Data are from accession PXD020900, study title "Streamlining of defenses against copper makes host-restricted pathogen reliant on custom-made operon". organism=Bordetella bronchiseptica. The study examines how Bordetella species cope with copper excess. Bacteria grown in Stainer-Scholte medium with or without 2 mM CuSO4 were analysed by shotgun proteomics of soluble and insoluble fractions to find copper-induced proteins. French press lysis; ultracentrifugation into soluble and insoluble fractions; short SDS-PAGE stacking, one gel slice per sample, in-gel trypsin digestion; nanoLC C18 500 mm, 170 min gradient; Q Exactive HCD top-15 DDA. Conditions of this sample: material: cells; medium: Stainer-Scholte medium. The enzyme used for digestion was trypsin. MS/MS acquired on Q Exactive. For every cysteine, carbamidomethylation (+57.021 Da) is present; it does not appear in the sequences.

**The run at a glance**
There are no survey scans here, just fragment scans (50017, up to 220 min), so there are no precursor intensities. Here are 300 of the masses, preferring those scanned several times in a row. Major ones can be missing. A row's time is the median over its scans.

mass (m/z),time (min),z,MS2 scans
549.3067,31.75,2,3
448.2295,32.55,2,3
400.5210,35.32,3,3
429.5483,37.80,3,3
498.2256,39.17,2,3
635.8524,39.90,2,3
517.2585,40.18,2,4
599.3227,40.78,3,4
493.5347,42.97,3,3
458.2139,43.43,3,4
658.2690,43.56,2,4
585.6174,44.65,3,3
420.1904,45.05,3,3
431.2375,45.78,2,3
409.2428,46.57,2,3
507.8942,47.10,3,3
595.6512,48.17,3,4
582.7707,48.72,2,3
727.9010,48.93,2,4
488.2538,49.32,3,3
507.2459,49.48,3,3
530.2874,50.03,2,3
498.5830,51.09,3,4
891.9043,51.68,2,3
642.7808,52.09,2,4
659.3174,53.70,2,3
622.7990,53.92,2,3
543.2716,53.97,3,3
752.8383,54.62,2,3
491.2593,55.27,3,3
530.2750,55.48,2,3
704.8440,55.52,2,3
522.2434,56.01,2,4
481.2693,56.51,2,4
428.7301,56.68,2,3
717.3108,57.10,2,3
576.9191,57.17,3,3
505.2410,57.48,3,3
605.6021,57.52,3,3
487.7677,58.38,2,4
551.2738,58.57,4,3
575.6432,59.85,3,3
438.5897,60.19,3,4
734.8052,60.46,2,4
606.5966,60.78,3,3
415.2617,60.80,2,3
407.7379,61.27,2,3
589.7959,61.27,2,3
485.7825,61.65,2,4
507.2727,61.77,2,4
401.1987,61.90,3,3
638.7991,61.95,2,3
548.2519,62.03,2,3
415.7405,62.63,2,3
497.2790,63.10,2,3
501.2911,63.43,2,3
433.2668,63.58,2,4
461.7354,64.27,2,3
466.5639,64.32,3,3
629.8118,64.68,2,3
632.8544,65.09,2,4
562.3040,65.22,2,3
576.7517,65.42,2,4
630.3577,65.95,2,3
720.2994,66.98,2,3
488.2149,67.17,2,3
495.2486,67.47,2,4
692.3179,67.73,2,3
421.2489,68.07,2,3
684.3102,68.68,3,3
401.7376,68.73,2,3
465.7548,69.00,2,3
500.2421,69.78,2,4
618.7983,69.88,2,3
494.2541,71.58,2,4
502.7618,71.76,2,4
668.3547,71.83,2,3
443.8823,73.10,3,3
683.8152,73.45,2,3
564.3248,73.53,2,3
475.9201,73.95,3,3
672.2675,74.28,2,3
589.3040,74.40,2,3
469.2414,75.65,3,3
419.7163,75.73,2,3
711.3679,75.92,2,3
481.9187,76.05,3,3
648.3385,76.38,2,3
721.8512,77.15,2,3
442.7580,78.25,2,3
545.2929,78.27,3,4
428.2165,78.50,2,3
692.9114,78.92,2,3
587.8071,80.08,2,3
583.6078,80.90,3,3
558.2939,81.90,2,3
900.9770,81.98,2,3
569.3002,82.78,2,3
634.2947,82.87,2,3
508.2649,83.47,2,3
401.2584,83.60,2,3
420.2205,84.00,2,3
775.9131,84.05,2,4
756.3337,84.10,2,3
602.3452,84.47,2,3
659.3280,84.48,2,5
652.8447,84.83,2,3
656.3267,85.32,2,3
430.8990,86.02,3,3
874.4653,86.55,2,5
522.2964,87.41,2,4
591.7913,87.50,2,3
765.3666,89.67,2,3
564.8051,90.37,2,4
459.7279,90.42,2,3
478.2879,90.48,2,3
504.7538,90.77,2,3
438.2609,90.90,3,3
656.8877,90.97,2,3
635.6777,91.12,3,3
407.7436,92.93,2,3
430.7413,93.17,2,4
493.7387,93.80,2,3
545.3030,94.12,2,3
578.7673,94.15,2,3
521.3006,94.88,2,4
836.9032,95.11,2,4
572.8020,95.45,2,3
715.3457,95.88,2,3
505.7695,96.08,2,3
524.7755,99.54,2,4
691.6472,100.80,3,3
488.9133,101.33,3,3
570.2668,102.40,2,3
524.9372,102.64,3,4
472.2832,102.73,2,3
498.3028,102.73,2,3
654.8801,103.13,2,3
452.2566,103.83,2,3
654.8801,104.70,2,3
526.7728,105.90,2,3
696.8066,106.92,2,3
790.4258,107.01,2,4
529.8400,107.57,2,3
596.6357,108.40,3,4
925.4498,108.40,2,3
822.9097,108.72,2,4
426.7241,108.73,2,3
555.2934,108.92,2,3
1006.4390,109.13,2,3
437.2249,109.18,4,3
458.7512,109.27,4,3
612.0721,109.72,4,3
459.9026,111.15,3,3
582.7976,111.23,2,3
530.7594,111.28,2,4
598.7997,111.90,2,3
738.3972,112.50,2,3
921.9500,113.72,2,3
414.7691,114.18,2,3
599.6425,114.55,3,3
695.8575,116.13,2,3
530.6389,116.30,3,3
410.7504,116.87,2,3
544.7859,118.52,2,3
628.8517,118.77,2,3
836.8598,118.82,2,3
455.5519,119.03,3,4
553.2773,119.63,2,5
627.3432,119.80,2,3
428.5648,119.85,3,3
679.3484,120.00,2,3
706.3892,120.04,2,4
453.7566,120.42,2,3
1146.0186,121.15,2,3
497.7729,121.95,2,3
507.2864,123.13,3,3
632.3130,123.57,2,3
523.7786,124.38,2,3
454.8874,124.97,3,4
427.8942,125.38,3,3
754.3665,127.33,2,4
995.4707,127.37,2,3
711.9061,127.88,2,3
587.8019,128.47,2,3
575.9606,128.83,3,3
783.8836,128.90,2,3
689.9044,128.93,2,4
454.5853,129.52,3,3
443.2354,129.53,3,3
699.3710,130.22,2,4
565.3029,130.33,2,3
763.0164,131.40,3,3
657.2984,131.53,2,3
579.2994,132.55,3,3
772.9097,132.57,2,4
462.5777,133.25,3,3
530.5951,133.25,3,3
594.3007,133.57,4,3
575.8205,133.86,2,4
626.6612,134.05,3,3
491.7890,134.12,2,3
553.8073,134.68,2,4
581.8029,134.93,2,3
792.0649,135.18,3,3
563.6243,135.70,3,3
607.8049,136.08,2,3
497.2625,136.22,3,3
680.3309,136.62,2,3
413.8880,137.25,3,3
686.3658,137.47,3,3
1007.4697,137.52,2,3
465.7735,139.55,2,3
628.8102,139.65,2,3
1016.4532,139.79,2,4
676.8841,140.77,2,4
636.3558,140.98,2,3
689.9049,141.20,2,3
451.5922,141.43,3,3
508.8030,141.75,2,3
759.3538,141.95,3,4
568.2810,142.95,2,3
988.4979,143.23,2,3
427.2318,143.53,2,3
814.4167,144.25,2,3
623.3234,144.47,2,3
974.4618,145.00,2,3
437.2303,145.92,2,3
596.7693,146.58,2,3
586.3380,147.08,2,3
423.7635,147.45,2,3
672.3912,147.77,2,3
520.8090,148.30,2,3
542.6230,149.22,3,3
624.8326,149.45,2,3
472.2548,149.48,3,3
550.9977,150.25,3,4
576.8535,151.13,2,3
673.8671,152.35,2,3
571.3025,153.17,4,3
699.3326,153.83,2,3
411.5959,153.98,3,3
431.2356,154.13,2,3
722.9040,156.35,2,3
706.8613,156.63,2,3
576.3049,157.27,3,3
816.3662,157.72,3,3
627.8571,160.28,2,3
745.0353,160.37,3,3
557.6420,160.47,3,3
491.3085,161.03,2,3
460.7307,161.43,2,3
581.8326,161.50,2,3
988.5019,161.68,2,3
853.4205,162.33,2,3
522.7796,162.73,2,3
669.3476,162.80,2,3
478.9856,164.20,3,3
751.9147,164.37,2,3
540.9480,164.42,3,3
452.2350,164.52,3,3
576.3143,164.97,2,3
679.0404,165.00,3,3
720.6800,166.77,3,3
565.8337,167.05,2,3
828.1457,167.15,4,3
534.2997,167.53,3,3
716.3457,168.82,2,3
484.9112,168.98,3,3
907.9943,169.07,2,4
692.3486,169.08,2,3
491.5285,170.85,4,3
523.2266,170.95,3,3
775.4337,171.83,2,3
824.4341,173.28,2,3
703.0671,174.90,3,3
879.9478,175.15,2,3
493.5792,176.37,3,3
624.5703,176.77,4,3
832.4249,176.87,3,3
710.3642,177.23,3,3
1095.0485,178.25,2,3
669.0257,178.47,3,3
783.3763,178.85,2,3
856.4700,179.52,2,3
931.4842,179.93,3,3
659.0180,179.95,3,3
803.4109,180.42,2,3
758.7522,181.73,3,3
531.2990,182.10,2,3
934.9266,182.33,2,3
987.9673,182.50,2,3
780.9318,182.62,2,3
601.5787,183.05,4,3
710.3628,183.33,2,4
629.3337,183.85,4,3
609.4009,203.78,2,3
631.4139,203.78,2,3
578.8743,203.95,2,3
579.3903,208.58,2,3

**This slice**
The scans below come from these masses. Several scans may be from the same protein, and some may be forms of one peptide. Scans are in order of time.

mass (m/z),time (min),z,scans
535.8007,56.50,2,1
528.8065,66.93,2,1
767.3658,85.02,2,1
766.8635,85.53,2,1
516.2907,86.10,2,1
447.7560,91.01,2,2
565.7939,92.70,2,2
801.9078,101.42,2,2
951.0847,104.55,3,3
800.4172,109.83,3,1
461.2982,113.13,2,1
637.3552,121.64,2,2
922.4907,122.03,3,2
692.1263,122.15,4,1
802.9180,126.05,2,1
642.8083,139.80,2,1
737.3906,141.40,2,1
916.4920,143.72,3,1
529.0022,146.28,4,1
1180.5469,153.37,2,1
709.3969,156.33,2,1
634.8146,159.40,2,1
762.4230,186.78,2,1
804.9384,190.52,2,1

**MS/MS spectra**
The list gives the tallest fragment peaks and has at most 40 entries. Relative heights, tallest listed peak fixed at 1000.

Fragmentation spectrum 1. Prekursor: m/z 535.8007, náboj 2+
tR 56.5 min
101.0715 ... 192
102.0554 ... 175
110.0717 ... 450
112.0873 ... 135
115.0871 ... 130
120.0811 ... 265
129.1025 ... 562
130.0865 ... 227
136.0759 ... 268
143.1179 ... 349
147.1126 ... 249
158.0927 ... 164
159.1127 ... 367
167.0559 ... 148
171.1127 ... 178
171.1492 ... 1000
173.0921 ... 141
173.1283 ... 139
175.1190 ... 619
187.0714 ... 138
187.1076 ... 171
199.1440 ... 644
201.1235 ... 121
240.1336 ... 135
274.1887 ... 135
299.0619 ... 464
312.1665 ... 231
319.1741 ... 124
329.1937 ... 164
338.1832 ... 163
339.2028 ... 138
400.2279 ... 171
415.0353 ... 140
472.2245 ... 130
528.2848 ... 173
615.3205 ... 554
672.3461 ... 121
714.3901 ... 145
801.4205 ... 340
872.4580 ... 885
Peak identities:
y1: 175.1190
y3: 329.1937
y4: 400.2279
y5: 528.2848
y6: 615.3205
y7: 714.3901
y8: 801.4205
y9: 872.4580
b2: 199.1440
y1-NH3: 158.0927
y3-NH3: 312.1665
b4-H2O: 339.2028
a2: 171.1492
internal-VA-CO: 143.1179
internal-SV-CO: 159.1127
internal-VA: 171.1127
internal-SV: 187.1076
imm(Q): 101.0715
imm(R-NH3): 112.0873
Match: VVASVSQAPGR (99%)

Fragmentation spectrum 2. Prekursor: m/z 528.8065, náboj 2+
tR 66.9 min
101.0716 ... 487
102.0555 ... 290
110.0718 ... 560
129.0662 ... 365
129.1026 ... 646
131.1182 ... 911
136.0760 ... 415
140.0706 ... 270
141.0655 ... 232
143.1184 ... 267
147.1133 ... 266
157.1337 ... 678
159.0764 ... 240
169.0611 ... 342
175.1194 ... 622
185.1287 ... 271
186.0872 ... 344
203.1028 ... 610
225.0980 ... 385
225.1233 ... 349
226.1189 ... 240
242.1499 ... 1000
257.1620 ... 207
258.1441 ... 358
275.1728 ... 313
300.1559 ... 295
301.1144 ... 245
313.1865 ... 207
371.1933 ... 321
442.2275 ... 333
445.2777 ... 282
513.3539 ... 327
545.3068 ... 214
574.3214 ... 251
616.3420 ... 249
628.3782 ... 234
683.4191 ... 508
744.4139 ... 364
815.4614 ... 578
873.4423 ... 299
Peak identities:
y1: 147.1133
y2: 275.1728
y4: 445.2777
y5: 574.3214
y7: 744.4139
y8: 815.4614
b2: 242.1499
b3: 313.1865
y1-H2O: 129.1026
y2-H2O: 257.1620
y2-NH3: 258.1441
b2-NH3: 225.1233
internal-AVE: 300.1559
internal-AAVE: 371.1933
imm(Q): 101.0716
imm(E): 102.0555
Match: IQAAVEAVQK (99%)

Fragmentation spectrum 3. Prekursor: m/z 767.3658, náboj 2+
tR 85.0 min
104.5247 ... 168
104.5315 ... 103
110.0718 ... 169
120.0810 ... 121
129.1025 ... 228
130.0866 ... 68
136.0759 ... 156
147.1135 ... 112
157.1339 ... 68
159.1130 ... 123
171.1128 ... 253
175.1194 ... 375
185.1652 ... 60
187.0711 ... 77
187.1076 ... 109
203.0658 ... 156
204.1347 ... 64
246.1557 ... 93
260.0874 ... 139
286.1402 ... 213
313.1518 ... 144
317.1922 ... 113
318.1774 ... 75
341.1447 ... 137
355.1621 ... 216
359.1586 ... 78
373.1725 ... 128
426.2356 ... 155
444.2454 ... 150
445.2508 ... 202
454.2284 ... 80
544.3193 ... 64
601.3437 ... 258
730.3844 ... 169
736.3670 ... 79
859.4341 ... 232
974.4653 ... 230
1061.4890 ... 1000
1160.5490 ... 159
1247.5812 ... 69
Peak identities:
y1: 175.1194
y2: 246.1557
y3: 317.1922
y4: 445.2508
y5: 544.3193
y6: 601.3437
y7: 730.3844
y8: 859.4341
y9: 974.4653
y10: 1061.4890
y11: 1160.5490
y12: 1247.5812
b2: 171.1128
b3: 286.1402
b4: 373.1725
b4-H2O: 355.1621
b5-H2O: 454.2284
internal-SV-CO: 159.1130
internal-EG: 187.0711
internal-SV: 187.1076
internal-DS: 203.0658
internal-GDS: 260.0874
internal-GDSV: 359.1586
Match: LGDSVSDEEGVQAAR isolated at M+1 (99%)

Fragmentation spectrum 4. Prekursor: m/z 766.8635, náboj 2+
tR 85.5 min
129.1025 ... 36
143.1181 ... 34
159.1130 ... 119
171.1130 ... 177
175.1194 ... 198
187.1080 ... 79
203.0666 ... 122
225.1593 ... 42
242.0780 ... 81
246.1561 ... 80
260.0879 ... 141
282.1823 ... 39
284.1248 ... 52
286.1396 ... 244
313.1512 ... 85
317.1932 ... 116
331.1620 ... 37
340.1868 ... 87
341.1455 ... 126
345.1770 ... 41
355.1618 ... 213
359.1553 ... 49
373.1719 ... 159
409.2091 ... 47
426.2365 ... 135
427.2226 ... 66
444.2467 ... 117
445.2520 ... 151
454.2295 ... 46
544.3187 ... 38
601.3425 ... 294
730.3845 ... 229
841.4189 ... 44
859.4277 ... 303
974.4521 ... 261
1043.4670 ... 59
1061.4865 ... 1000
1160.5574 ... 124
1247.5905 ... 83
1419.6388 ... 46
Peak identities:
y1: 175.1194
y2: 246.1561
y3: 317.1932
y4: 445.2520
y5: 544.3187
y6: 601.3425
y7: 730.3845
y8: 859.4277
y9: 974.4521
y10: 1061.4865
y11: 1160.5574
y12: 1247.5905
y14: 1419.6388
b2: 171.1130
b3: 286.1396
b4: 373.1719
y8-H2O: 841.4189
y10-H2O: 1043.4670
b4-H2O: 355.1618
b5-H2O: 454.2295
a2: 143.1181
a4: 345.1770
internal-SV-CO: 159.1130
internal-SV: 187.1080
internal-DS: 203.0666
internal-GDS-H2O: 242.0780
internal-GDS: 260.0879
internal-GDSV: 359.1553
Match: LGDSVSDEEGVQAAR (99%)

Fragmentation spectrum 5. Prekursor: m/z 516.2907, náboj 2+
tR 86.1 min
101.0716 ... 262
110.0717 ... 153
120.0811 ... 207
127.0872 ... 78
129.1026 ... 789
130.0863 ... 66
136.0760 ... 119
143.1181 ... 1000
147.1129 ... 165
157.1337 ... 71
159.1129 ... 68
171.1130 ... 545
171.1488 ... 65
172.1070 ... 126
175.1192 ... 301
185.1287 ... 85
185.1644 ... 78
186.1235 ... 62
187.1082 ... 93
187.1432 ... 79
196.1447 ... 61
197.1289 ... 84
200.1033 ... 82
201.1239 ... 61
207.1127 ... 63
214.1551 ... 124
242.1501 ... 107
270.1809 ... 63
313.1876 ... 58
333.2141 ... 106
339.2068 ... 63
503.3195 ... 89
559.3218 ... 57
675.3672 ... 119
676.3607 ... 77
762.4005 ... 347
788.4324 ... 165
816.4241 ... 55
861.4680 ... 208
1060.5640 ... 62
Peak identities:
y1: 147.1129
y3: 333.2141
y5: 503.3195
y7: 675.3672
y8: 762.4005
y9: 861.4680
b2: 171.1130
b3: 270.1809
y1-H2O: 129.1026
y1-NH3: 130.0863
b4-H2O: 339.2068
a2: 143.1181
internal-VS-CO: 159.1129
internal-VS: 187.1082
internal-LS: 201.1239
Match: AVVSGDGLSVK (99%)

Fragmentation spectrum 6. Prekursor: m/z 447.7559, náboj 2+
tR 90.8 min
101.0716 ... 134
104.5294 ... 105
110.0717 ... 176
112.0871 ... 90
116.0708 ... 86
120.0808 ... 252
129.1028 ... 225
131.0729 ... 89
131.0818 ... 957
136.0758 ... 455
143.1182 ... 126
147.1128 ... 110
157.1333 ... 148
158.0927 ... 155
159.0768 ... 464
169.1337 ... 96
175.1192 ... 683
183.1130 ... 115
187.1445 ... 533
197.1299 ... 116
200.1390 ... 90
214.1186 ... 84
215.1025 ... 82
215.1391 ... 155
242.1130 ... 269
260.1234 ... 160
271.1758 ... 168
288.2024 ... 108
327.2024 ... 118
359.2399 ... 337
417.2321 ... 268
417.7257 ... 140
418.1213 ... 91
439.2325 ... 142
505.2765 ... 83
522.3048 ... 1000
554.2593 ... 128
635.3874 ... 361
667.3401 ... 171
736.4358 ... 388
Peak identities:
y1: 175.1192
y2: 288.2024
y3: 359.2399
y4: 522.3048
y5: 635.3874
y6: 736.4358
b2: 159.0768
b3: 260.1234
y1-NH3: 158.0927
y2-NH3: 271.1758
y4-NH3: 505.2765
b3-H2O: 242.1130
a2: 131.0818
internal-TL-CO: 187.1445
internal-TL-H2O: 197.1299
internal-TL: 215.1391
imm(R-NH3): 112.0871
imm(Y): 136.0758
Match: SATLYAIR (99%)

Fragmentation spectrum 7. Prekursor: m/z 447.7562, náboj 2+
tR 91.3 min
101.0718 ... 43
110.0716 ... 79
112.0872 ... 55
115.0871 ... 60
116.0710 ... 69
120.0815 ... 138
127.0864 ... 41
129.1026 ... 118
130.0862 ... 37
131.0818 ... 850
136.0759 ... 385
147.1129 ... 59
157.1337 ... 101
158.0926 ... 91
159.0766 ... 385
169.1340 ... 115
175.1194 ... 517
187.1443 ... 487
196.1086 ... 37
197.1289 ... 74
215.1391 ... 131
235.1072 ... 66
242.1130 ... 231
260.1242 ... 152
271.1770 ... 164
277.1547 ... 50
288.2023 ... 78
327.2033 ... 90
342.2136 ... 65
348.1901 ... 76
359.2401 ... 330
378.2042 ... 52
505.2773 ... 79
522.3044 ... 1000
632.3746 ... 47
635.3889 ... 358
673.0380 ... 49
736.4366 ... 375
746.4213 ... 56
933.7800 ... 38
The same precursor as scan 6. Shared peaks include scan 6's b2, b3, y1, y2, y3, y4, y5 and y6.
Peak identities:
y1: 175.1194
y2: 288.2023
y3: 359.2401
y4: 522.3044
y5: 635.3889
y6: 736.4366
b2: 159.0766
b3: 260.1242
y1-NH3: 158.0926
y2-NH3: 271.1770
y3-NH3: 342.2136
y4-NH3: 505.2773
b3-H2O: 242.1130
a2: 131.0818
internal-TL-CO: 187.1443
internal-TL-H2O: 197.1289
internal-TL: 215.1391
internal-YA: 235.1072
internal-LY: 277.1547
internal-LYA: 348.1901
internal-TLY: 378.2042
imm(R-NH3): 112.0872
imm(Y): 136.0759
Match: SATLYAIR (99%)

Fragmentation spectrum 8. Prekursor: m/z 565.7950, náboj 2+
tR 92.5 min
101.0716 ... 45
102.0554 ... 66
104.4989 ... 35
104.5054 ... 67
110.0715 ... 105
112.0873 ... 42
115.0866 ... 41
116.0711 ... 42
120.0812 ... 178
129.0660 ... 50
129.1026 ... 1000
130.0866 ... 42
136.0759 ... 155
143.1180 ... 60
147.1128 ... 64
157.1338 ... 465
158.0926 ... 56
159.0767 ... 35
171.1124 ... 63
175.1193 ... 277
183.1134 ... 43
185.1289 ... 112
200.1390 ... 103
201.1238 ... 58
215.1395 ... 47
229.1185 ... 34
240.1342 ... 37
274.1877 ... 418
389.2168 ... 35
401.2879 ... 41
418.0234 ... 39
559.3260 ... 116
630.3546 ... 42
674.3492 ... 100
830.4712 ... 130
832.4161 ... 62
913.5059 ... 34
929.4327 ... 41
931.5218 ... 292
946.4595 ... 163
Peak identities:
y1: 175.1193
y2: 274.1877
y3: 389.2168
y5: 559.3260
y6: 674.3492
y8: 832.4161
y9: 946.4595
b2: 185.1289
y1-NH3: 158.0926
y9-NH3: 929.4327
a2: 157.1338
imm(R-NH3): 112.0873
Match: AINGTDGLDVR (99%)
Another precursor seems to contribute: AKTSINDLLR/2 at m/z 565.83, with b2 200.1390, y3 401.2879, y5 630.3546, y7 830.4712, y8 931.5218

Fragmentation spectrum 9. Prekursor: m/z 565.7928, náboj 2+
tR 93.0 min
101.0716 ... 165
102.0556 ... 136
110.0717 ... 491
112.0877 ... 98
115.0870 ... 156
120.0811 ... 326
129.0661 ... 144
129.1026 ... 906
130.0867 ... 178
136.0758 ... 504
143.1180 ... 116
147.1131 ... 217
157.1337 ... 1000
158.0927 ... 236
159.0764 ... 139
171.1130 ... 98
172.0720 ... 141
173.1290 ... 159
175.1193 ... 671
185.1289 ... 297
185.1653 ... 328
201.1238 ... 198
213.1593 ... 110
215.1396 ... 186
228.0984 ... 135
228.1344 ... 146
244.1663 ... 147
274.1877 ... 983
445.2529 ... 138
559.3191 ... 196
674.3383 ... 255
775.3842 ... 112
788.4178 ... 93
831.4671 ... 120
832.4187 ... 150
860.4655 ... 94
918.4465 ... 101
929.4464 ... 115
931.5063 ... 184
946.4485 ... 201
Same precursor as scan 8. Recurring here: that scan's b2, y1, y2, y5, y6, y8 and y9.
Peak identities:
y1: 175.1193
y2: 274.1877
y5: 559.3191
y6: 674.3383
y7: 775.3842
y8: 832.4187
y9: 946.4485
b2: 185.1289
y1-NH3: 158.0927
y9-NH3: 929.4464
a2: 157.1337
internal-GL-CO: 143.1180
internal-GT: 159.0764
internal-GL: 171.1130
internal-NG: 172.0720
internal-IN: 228.1344
imm(R-NH3): 112.0877
Match: AINGTDGLDVR (99%)

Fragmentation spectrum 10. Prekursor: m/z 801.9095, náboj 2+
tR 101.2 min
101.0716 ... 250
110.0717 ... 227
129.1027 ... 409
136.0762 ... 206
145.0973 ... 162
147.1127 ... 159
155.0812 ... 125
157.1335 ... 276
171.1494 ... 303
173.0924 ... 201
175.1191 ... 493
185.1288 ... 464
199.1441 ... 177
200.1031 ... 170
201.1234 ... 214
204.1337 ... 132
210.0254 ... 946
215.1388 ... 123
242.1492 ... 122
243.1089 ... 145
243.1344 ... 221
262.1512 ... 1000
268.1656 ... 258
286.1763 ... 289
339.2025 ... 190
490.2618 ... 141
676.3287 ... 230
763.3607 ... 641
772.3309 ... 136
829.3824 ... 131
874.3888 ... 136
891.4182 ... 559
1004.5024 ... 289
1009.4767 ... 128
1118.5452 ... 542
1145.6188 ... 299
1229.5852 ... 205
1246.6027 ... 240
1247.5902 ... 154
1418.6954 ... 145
Peak identities:
y1: 175.1191
y2: 262.1512
y4: 490.2618
y6: 676.3287
y7: 763.3607
y8: 891.4182
y9: 1004.5024
y10: 1118.5452
y11: 1246.6027
y13: 1418.6954
b2: 185.1288
b3: 286.1763
y8-NH3: 874.3888
y11-NH3: 1229.5852
b3-H2O: 268.1656
b4-H2O: 339.2025
a2: 157.1335
internal-AT-CO: 145.0973
internal-AT-H2O: 155.0812
internal-AT: 173.0924
internal-AQ: 200.1031
internal-EL-CO: 215.1388
internal-LQ: 242.1492
internal-QN: 243.1089
internal-EL: 243.1344
imm(Q): 101.0716
Match: LATAQNLQSGELDSR (99%)

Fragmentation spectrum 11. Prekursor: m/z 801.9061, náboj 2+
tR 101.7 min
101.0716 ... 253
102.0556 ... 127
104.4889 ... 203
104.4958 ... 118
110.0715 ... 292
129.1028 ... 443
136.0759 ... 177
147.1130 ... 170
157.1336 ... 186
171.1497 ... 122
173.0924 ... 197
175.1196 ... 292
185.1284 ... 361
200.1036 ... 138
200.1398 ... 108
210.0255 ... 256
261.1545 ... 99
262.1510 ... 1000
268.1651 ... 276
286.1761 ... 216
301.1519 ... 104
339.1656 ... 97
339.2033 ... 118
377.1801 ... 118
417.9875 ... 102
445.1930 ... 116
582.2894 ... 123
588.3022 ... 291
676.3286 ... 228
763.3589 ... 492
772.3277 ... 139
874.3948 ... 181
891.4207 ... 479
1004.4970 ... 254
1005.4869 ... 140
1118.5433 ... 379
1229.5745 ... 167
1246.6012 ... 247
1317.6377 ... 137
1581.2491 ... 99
The same precursor as scan 10. The peaks in common include scan 10's y1, y2, y6, y7, y8, y9, y10 and y11.
Peak identities:
y1: 175.1196
y2: 262.1510
y3: 377.1801
y6: 676.3286
y7: 763.3589
y8: 891.4207
y9: 1004.4970
y10: 1118.5433
y11: 1246.6012
y12: 1317.6377
b2: 185.1284
b3: 286.1761
y8-NH3: 874.3948
y11-NH3: 1229.5745
b3-H2O: 268.1651
b4-H2O: 339.2033
b6-NH3: 582.2894
a2: 157.1336
internal-AT: 173.0924
internal-AQ: 200.1036
internal-TAQ: 301.1519
internal-ELDS: 445.1930
imm(Q): 101.0716
imm(E): 102.0556
Match: LATAQNLQSGELDSR (99%)

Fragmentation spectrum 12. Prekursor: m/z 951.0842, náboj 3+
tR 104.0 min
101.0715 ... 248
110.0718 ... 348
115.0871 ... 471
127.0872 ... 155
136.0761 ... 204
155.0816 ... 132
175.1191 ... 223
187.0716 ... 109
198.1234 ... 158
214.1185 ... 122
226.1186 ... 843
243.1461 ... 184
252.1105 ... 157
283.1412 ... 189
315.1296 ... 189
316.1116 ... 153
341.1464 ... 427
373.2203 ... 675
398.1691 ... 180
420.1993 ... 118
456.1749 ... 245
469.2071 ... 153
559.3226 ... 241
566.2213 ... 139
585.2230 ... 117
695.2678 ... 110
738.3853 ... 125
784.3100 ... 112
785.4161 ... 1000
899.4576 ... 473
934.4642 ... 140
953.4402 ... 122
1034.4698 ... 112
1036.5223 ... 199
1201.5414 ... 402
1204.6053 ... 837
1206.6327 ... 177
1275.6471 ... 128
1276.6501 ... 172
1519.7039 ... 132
Peak identities:
y1: 175.1191
y3: 373.2203
y5: 559.3226
y7: 785.4161
y8: 899.4576
y9: 1036.5223
y11: 1204.6053
y12: 1275.6471
y14: 1519.7039
y19^2: 1034.4698
b3: 226.1186
b5: 469.2071
b8: 784.3100
b6-H2O: 566.2213
b7-H2O: 695.2678
a2: 101.0715
a3: 198.1234
internal-GP-CO: 127.0872
internal-GP: 155.0816
internal-GE: 187.0716
internal-HN: 252.1105
internal-GPQ: 283.1412
internal-GEQ: 315.1296
internal-DEA: 316.1116
internal-PQD: 341.1464
internal-GPQD: 398.1691
internal-PAHN: 420.1993
internal-PQDD: 456.1749
imm(H): 110.0718
imm(Y): 136.0761
y12 isotope: 1276.6501
Match: AGPQDDEAYGEQADEAPAHNPESVPTR (90%)

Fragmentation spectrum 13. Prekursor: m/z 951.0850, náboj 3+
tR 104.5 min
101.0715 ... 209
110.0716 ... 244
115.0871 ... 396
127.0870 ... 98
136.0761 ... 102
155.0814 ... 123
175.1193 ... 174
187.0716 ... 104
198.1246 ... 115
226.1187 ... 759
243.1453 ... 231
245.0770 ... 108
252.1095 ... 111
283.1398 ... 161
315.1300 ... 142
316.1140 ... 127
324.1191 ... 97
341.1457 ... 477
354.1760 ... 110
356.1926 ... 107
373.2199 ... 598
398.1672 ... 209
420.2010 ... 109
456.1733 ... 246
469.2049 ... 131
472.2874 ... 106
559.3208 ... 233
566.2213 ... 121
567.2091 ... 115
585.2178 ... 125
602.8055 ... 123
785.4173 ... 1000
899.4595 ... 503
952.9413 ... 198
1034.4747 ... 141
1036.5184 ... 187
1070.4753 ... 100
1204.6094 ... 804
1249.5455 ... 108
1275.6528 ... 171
The same precursor as scan 12. Shared peaks include that scan's y3, y5, y7, y8, y9, y11, y12 and y19^2.
Peak identities:
y1: 175.1193
y3: 373.2199
y4: 472.2874
y5: 559.3208
y7: 785.4173
y8: 899.4595
y9: 1036.5184
y11: 1204.6094
y11^2: 602.8055
y12: 1275.6528
y18^2: 952.9413
y19^2: 1034.4747
y23^2: 1249.5455
b3: 226.1187
b4: 354.1760
b5: 469.2049
y3-NH3: 356.1926
b6-H2O: 566.2213
b6-NH3: 567.2091
a2: 101.0715
a3: 198.1246
internal-GP-CO: 127.0870
internal-GP: 155.0814
internal-GE: 187.0716
internal-DE: 245.0770
internal-HN: 252.1095
internal-GPQ: 283.1398
internal-GEQ: 315.1300
internal-DEA: 316.1140
internal-PQD: 341.1457
internal-GPQD: 398.1672
internal-PAHN: 420.2010
internal-PQDD: 456.1733
internal-PQDDE: 585.2178
imm(H): 110.0716
imm(Y): 136.0761
Match: AGPQDDEAYGEQADEAPAHNPESVPTR (99%)

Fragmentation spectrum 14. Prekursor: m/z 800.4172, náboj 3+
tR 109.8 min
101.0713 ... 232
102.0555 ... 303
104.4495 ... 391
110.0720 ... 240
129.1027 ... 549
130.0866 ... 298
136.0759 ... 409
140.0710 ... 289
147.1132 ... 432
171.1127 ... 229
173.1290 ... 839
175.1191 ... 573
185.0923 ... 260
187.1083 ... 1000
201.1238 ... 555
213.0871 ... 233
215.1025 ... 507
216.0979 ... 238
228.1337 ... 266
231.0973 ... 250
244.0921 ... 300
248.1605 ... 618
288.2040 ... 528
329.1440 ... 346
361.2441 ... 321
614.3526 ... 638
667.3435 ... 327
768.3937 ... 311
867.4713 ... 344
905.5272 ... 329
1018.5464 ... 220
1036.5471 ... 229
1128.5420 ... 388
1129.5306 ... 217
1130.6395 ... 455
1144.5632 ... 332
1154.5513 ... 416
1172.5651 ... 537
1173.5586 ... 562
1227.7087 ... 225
Peak identities:
y1: 147.1132
y2: 248.1605
y3: 361.2441
y9: 905.5272
y11: 1130.6395
y12: 1227.7087
y12^2: 614.3526
b2: 231.0973
b11: 1172.5651
y1-H2O: 129.1027
y1-NH3: 130.0866
b2-H2O: 213.0871
b11-H2O: 1154.5513
a1: 102.0555
a11: 1144.5632
imm(Q): 101.0713
b11 isotope: 1173.5586
Match: ETTEANRPTATPPQSSSALVITK (90%)

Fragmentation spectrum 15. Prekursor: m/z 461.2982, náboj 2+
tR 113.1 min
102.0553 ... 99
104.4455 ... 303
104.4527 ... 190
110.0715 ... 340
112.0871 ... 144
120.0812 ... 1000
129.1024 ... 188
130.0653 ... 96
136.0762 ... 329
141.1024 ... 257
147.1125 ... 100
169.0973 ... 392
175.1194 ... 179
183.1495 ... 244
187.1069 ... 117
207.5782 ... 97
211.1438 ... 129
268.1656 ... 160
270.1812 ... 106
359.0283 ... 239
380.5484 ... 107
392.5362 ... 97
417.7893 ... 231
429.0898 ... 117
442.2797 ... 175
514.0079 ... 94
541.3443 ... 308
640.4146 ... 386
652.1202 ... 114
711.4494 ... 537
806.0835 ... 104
Peak identities:
y2: 187.1069
y4: 442.2797
y5: 541.3443
y6: 640.4146
y7: 711.4494
b2: 211.1438
y2-H2O: 169.0973
a2: 183.1495
internal-PAV: 268.1656
internal-AVV: 270.1812
imm(R-NH3): 112.0871
Match: LPAVVVRPA (99%)

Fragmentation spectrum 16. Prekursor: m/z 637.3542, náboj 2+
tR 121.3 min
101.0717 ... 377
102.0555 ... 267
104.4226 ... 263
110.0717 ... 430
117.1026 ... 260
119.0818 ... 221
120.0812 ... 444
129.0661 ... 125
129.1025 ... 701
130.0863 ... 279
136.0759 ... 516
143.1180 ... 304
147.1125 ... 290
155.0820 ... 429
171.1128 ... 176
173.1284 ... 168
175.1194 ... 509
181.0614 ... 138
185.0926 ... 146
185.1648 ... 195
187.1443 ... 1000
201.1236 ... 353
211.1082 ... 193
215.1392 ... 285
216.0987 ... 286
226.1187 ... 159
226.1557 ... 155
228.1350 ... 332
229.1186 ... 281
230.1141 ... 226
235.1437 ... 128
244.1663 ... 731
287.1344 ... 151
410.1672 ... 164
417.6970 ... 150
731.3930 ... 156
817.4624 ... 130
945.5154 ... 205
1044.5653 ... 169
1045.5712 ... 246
Peak identities:
y1: 147.1125
y2: 244.1663
y7: 731.3930
b2: 215.1392
y1-H2O: 129.1025
y1-NH3: 130.0863
y2-H2O: 226.1557
a2: 187.1443
imm(Q): 101.0717
Match: TLSQLGITTDPK (90%)

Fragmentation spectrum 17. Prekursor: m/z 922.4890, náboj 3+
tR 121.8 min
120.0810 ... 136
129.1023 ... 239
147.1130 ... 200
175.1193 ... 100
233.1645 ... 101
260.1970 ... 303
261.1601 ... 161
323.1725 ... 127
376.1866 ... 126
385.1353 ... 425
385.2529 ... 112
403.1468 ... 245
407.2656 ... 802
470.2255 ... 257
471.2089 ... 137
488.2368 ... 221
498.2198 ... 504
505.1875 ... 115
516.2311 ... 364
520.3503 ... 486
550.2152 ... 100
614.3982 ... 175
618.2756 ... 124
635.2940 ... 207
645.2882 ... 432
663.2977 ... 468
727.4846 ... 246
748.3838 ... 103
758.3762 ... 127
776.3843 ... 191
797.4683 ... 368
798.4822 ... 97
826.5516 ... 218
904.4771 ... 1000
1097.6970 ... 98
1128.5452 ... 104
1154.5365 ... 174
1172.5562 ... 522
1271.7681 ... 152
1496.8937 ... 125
Against scan 14, this peptide measures about 366.22 Da heavier. Shared peaks include scan 14's b11. Shifted by that mass, divided by the ion's charge: that scan's y9 to 1271.7681 (y12 here), y12^2 to 797.4683 (y15^2 here).
Peak identities:
y1: 175.1193
y3: 385.2529
y5: 614.3982
y6: 727.4846
y7: 826.5516
y10: 1097.6970
y12: 1271.7681
y14: 1496.8937
y15^2: 797.4683
b11: 1172.5562
b11-H2O: 1154.5365
internal-PPQ: 323.1725
Match: ETTEANRPTATPPQSSSALVITKPLR (90%)

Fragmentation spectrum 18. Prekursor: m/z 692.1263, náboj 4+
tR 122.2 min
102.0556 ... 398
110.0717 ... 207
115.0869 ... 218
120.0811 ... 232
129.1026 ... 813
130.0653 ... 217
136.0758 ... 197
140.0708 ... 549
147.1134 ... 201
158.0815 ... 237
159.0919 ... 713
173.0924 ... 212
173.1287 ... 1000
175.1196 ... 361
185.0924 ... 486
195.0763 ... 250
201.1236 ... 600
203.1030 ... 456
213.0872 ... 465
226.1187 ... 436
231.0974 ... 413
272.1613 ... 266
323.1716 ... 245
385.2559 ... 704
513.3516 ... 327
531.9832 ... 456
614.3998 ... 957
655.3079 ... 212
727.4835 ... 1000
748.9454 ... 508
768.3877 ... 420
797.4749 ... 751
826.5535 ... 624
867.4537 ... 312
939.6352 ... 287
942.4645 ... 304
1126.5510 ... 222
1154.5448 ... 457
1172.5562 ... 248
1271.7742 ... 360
Same neutral mass as scan 17, at another charge and at about the same time. Shared peaks include that scan's b11, y1, y3, y5, y6, y7, y12 and y15^2.
Peak identities:
y1: 175.1196
y3: 385.2559
y4: 513.3516
y5: 614.3998
y6: 727.4835
y7: 826.5535
y8: 939.6352
y12: 1271.7742
y14^2: 748.9454
y15^2: 797.4749
y15^3: 531.9832
b2: 231.0974
b11: 1172.5562
b2-H2O: 213.0872
b11-H2O: 1154.5448
a1: 102.0556
a2: 203.1030
internal-TA: 173.0924
internal-PQ: 226.1187
internal-SAL: 272.1613
internal-PPQ: 323.1716
Match: ETTEANRPTATPPQSSSALVITKPLR (90%)

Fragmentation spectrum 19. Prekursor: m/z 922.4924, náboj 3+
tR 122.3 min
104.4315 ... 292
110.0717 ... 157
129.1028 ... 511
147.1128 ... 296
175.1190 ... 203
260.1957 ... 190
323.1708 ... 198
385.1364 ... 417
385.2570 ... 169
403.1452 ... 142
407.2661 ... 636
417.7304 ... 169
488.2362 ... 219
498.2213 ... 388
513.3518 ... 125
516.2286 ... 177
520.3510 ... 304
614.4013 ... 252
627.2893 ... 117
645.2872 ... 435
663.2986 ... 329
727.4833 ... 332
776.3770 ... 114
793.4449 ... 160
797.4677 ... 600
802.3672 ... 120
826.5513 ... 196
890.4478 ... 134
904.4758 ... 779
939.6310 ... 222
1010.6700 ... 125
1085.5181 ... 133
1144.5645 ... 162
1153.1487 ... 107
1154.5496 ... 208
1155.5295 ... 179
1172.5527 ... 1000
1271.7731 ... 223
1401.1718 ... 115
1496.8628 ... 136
The same precursor as scan 17. Shared peaks include that scan's y1, y3, y5, y6, y7, y12, y14 and y15^2.
Peak identities:
y1: 175.1190
y3: 385.2570
y4: 513.3518
y5: 614.4013
y6: 727.4833
y7: 826.5513
y8: 939.6310
y9: 1010.6700
y12: 1271.7731
y14: 1496.8628
y15^2: 797.4677
y22^2: 1153.1487
b7: 802.3672
b11: 1172.5527
b11-H2O: 1154.5496
b11-NH3: 1155.5295
a11: 1144.5645
internal-PPQ: 323.1708
Match: ETTEANRPTATPPQSSSALVITKPLR (90%)

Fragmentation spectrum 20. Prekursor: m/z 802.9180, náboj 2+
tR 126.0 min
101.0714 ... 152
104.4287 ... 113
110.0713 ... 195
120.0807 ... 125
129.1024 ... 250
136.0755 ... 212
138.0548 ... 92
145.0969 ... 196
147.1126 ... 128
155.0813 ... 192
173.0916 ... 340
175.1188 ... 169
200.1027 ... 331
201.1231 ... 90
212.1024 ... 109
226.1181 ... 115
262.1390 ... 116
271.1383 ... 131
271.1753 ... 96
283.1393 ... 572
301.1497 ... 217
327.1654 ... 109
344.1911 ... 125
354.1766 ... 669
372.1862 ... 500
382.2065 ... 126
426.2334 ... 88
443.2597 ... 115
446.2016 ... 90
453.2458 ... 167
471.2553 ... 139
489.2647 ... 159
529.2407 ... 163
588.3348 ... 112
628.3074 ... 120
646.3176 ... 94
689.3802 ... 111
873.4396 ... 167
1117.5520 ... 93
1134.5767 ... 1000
Peak identities:
y1: 147.1126
y2: 262.1390
y4: 489.2647
y5: 588.3348
y6: 689.3802
y10: 1134.5767
b2: 173.0916
b4: 301.1497
b5: 372.1862
b6: 471.2553
y1-H2O: 129.1024
y10-NH3: 1117.5520
b2-H2O: 155.0813
b3-H2O: 226.1181
b4-H2O: 283.1393
b5-H2O: 354.1766
b6-H2O: 453.2458
a2: 145.0969
a5: 344.1911
a6: 443.2597
internal-AAG: 200.1027
internal-TV: 201.1231
internal-AAGA: 271.1383
internal-VPGQ: 382.2065
internal-PGQY: 446.2016
internal-PGQYTV: 646.3176
imm(Q): 101.0714
imm(Y): 136.0755
Match: TAAGAVPGQYTVNIDK (99%)

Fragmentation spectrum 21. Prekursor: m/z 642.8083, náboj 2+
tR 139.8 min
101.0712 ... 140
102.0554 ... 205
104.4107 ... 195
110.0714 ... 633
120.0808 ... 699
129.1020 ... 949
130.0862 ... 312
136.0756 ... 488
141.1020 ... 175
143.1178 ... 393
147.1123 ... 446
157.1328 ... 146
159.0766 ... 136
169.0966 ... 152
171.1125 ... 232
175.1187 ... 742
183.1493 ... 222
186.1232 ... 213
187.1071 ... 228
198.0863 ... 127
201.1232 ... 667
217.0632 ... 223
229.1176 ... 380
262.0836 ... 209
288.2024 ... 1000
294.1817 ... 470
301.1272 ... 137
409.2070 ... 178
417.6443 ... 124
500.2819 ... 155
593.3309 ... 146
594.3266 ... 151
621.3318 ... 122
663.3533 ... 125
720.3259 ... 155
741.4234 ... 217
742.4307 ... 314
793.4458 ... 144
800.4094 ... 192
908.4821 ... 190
Peak identities:
y1: 147.1123
y2: 294.1817
y3: 409.2070
y5: 593.3309
y7: 793.4458
b2: 262.0836
y1-H2O: 129.1020
y1-NH3: 130.0862
b2-CH4SO: 198.0863
imm(E): 102.0554
imm(F): 120.0808
Match: M(ox)NTESLALDFK (99%)

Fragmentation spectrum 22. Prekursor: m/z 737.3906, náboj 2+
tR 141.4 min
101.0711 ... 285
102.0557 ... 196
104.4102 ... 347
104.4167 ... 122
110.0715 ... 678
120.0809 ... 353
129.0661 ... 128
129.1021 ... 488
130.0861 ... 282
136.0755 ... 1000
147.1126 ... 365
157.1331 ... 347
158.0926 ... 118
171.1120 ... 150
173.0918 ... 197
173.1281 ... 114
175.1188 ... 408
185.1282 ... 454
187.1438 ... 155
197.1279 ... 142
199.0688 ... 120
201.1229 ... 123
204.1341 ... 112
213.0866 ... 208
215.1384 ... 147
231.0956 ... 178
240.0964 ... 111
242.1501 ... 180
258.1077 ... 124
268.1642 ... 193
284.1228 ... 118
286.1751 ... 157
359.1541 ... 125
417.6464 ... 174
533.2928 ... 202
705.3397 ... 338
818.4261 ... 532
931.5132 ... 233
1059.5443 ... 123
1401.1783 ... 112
Peak identities:
y1: 147.1126
y5: 533.2928
y7: 705.3397
y8: 818.4261
y9: 931.5132
b2: 185.1282
b3: 286.1751
y1-H2O: 129.1021
y1-NH3: 130.0861
b3-H2O: 268.1642
a2: 157.1331
internal-TEQ: 359.1541
imm(Q): 101.0711
imm(E): 102.0557
Match: LATEQILGDEGSIK (98%)

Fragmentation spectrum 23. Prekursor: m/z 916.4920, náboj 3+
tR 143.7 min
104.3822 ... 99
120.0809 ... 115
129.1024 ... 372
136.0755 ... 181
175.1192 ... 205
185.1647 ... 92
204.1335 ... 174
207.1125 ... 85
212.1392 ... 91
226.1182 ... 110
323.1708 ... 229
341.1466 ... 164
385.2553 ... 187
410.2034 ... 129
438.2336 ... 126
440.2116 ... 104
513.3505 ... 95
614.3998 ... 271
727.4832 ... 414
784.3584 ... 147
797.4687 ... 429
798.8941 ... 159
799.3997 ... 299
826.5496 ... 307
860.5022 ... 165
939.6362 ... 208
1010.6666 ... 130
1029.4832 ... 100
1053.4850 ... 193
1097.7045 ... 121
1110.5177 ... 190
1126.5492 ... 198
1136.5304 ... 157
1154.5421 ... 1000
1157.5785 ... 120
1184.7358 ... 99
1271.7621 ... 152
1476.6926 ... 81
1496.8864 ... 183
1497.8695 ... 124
Peak identities:
y1: 175.1192
y3: 385.2553
y4: 513.3505
y5: 614.3998
y6: 727.4832
y7: 826.5496
y8: 939.6362
y9: 1010.6666
y10: 1097.7045
y11: 1184.7358
y12: 1271.7621
y14: 1496.8864
y15^2: 797.4687
b7: 784.3584
b11: 1154.5421
b11-H2O: 1136.5304
a11: 1126.5492
internal-PQ: 226.1182
internal-PPQ: 323.1708
internal-PPQS: 410.2034
Match: E(-h2o)TTEANRPTATPPQSSSALVITKPLR (25%) or ETTE(-h2o)ANRPTATPPQSSSALVITKPLR (25%) or ETT(-h2o)EANRPTATPPQSSSALVITKPLR (15%) or ET(-h2o)TEANRPTATPPQSSSALVITKPLR (15%)
The peaks do not settle the modification site.

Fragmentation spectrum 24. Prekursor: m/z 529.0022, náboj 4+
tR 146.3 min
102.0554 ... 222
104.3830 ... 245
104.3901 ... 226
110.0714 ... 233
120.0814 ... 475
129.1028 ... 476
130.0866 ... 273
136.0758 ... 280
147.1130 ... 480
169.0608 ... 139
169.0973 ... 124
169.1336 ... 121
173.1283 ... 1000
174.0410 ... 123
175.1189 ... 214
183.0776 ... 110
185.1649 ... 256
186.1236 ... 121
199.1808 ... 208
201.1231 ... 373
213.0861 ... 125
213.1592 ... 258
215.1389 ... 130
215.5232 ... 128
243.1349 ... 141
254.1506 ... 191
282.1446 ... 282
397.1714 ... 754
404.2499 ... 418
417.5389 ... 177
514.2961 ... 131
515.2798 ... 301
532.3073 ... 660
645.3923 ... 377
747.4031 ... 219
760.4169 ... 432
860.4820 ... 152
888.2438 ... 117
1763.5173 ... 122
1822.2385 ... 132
Peak identities: -
Match: no reliable match

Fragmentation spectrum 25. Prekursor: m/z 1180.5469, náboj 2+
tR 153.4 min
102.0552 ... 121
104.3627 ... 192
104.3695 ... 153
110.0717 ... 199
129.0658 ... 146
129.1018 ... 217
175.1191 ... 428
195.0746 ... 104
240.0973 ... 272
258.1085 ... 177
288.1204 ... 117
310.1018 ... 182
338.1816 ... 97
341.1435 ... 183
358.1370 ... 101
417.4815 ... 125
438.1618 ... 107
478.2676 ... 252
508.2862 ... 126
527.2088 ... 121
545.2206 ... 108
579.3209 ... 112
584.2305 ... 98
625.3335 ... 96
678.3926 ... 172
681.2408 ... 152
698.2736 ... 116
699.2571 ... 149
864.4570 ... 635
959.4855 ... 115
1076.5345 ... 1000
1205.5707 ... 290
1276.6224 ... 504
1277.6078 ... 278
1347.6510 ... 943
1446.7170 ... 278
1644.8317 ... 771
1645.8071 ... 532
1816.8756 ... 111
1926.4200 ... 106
Peak identities:
y1: 175.1191
y2: 338.1816
y4: 508.2862
y5: 579.3209
y6: 678.3926
y8: 864.4570
y10: 1076.5345
y11: 1205.5707
y12: 1276.6224
y13: 1347.6510
y14: 1446.7170
y16: 1644.8317
b2: 258.1085
b5: 545.2206
b2-H2O: 240.0973
b3-H2O: 341.1435
b5-H2O: 527.2088
b6-H2O: 584.2305
b7-H2O: 698.2736
b7-NH3: 699.2571
a1: 102.0552
internal-AG: 129.0658
internal-TDA: 288.1204
internal-DAGN: 358.1370
Match: EQTDAGNPTVAAEPDGEVAGIYR (90%)

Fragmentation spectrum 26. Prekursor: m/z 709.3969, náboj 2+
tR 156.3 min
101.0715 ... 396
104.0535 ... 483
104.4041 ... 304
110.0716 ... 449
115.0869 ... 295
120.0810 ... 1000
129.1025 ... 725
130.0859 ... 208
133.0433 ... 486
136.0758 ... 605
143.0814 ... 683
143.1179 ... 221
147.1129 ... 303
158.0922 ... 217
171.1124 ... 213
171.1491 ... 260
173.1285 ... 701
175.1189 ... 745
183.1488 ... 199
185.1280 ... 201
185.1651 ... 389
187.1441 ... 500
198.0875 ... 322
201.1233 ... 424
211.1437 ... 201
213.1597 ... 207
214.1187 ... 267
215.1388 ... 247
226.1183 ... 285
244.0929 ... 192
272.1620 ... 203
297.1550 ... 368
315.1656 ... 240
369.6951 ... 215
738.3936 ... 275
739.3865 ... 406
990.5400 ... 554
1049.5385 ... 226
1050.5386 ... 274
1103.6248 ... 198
Peak identities:
y1: 147.1129
y10: 990.5400
y11: 1103.6248
b2: 143.0814
b3: 214.1187
b4: 315.1656
y1-H2O: 129.1025
y1-NH3: 130.0859
b4-H2O: 297.1550
a2: 115.0869
internal-TLG: 272.1620
Match: AAATLGSIDTLSAVK (90%)

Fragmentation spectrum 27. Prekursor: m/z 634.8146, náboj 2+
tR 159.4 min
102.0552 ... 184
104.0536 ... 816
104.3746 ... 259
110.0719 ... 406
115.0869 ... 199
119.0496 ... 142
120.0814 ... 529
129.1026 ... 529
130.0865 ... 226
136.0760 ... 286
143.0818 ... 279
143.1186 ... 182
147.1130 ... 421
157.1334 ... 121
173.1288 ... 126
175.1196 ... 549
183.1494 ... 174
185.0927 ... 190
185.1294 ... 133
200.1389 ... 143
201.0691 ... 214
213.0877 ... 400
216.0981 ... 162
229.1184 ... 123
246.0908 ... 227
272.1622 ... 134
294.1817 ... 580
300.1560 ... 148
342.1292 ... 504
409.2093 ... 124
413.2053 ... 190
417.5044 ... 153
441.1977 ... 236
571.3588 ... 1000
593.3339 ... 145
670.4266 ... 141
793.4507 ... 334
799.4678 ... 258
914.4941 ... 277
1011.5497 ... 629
Relative to scan 21, the neutral mass is about 15.99 Da lighter. Recurring here: that scan's y1, y2, y3, y5 and y7. Moved by the same mass: scan 21's b2 to 246.0908.
Peak identities:
y1: 147.1130
y2: 294.1817
y3: 409.2093
y5: 593.3339
y7: 793.4507
b2: 246.0908
y1-H2O: 129.1026
y1-NH3: 130.0865
internal-SLA: 272.1622
internal-ALD: 300.1560
imm(E): 102.0552
imm(M): 104.0536
imm(F): 120.0814
Match: MNTESLALDFK (99%)
Another precursor seems to contribute: AALPDEVPLSVR/2 at m/z 633.86, with b2 143.0818, y1 175.1196, y5 571.3588, y6 670.4266, y7 799.4678, y8 914.4941, y9 1011.5497

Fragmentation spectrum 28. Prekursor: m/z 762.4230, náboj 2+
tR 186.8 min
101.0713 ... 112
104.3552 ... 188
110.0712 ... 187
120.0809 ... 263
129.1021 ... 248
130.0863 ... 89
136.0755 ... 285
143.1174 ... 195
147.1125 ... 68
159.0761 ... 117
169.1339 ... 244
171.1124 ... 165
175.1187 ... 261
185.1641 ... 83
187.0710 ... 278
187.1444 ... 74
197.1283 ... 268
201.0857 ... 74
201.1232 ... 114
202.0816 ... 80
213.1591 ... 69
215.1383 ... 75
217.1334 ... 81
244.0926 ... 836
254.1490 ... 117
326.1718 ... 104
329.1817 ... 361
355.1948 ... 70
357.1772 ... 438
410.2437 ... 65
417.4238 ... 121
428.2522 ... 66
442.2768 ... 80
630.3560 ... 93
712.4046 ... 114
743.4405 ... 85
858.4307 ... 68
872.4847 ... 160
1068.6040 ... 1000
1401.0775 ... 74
Peak identities:
y1: 175.1187
y4: 442.2768
y6: 630.3560
y7: 743.4405
y8: 872.4847
y10: 1068.6040
b2: 187.0710
b3: 244.0926
b4: 357.1772
a2: 159.0761
a4: 329.1817
internal-GL-CO: 143.1174
internal-VP-CO: 169.1339
internal-GL: 171.1124
internal-LV-CO: 185.1641
internal-VP: 197.1283
internal-LS: 201.1232
internal-LV: 213.1591
internal-PVE: 326.1718
Match: DAGLVPVELSTPVAR (99%)

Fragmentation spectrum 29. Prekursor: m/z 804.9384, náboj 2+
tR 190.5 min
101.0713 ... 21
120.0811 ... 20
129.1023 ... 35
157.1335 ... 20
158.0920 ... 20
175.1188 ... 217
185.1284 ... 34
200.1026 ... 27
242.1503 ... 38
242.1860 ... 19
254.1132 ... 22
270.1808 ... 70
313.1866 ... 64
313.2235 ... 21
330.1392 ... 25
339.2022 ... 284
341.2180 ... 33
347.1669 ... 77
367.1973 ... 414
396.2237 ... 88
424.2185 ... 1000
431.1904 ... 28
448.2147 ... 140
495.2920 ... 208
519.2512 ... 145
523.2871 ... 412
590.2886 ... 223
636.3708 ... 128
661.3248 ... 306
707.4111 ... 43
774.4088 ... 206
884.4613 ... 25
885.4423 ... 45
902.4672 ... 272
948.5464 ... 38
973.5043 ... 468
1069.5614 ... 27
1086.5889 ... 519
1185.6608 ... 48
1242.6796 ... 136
Peak identities:
y1: 175.1188
y3: 347.1669
y4: 448.2147
y5: 519.2512
y6: 590.2886
y7: 661.3248
y8: 774.4088
y9: 902.4672
y10: 973.5043
y11: 1086.5889
y12: 1185.6608
y13: 1242.6796
b3: 254.1132
b4: 367.1973
b5: 424.2185
b6: 523.2871
b7: 636.3708
b8: 707.4111
b10: 948.5464
y1-NH3: 158.0920
y3-NH3: 330.1392
y4-NH3: 431.1904
y9-H2O: 884.4613
y9-NH3: 885.4423
y11-NH3: 1069.5614
a4: 339.2022
a5: 396.2237
a6: 495.2920
internal-AL-CO: 157.1335
internal-AL: 185.1284
internal-AQ: 200.1026
internal-QL: 242.1503
internal-LGV: 270.1808
internal-LAQ: 313.1866
internal-ALGV: 341.2180
imm(Q): 101.0713
Match: (pyro)-QAALGVLAQLAAATGDR (99%)

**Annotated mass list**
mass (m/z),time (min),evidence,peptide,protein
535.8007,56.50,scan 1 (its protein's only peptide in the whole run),VVASVSQAPGR,diguanylate cyclase (A0ABR4RBJ3) (rests on one peptide)
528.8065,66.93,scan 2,IQAAVEAVQK,fliD
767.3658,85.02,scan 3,LGDSVSDEEGVQAAR isolated at M+1,Endoribonuclease L-PSP/chorismate mutase-like domain-containing protein (A0A0H3LQI2)
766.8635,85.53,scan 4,LGDSVSDEEGVQAAR,Endoribonuclease L-PSP/chorismate mutase-like domain-containing protein (A0A0H3LQI2)
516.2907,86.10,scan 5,AVVSGDGLSVK,fliD
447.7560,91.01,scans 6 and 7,SATLYAIR,minC
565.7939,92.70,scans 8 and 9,AINGTDGLDVR,fliD
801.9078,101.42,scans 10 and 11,LATAQNLQSGELDSR,fliD
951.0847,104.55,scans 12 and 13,AGPQDDEAYGEQADEAPAHNPESVPTR,minC
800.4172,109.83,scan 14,ETTEANRPTATPPQSSSALVITK,minC
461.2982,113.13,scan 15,LPAVVVRPA,Iron-sulfur cluster carrier protein (A0ABR4RM33)
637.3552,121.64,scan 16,TLSQLGITTDPK,fliD
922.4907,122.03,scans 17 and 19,ETTEANRPTATPPQSSSALVITKPLR,minC
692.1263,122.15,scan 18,ETTEANRPTATPPQSSSALVITKPLR,minC
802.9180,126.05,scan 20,TAAGAVPGQYTVNIDK,fliD
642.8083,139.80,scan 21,M(ox)NTESLALDFK,minC
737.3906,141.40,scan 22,LATEQILGDEGSIK,fliD
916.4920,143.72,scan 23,E(-h2o)TTEANRPTATPPQSSSALVITKPLR (only a guess),"minC, if the peptide is right"
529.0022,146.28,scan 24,not assigned,-
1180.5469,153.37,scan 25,EQTDAGNPTVAAEPDGEVAGIYR,Iron-sulfur cluster carrier protein (A0ABR4RM33)
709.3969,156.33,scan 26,AAATLGSIDTLSAVK,fliD
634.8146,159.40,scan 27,MNTESLALDFK,minC
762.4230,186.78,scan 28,DAGLVPVELSTPVAR,minC
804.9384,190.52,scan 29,(pyro)-QAALGVLAQLAAATGDR,Endoribonuclease L-PSP/chorismate mutase-like domain-containing protein (A0A0H3LQI2)

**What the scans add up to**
- Scans 2, 5, 8, 9, 10, 11, 16, 20, 22 and 26: 8 peptides of Flagellar hook-associated protein 2 (fliD, A0ABR4RHA6). These scans cover residues 49-115, 151-161, 331-342 and 380-393 of its 457 residues.
- Scans 3, 4 and 29: 2 peptides of Endoribonuclease L-PSP/chorismate mutase-like domain-containing protein (BB3184, A0A0H3LQI2). These scans cover residues 66-97 of its 168 residues.
- Scans 6, 7, 12, 13, 14, 17, 18, 19, 21, 27 and 28: 6 peptides of Probable septum site-determining protein MinC (minC, Q7WGA5). These scans cover residues 1-19, 92-106, 137-163 and 167-192 of its 292 residues. Scan 23 may belong here too.
- Scans 15 and 25: 2 peptides of Iron-sulfur cluster carrier protein (L490_0589, A0ABR4RM33). These scans cover residues 311-333 and 354-362 of its 362 residues.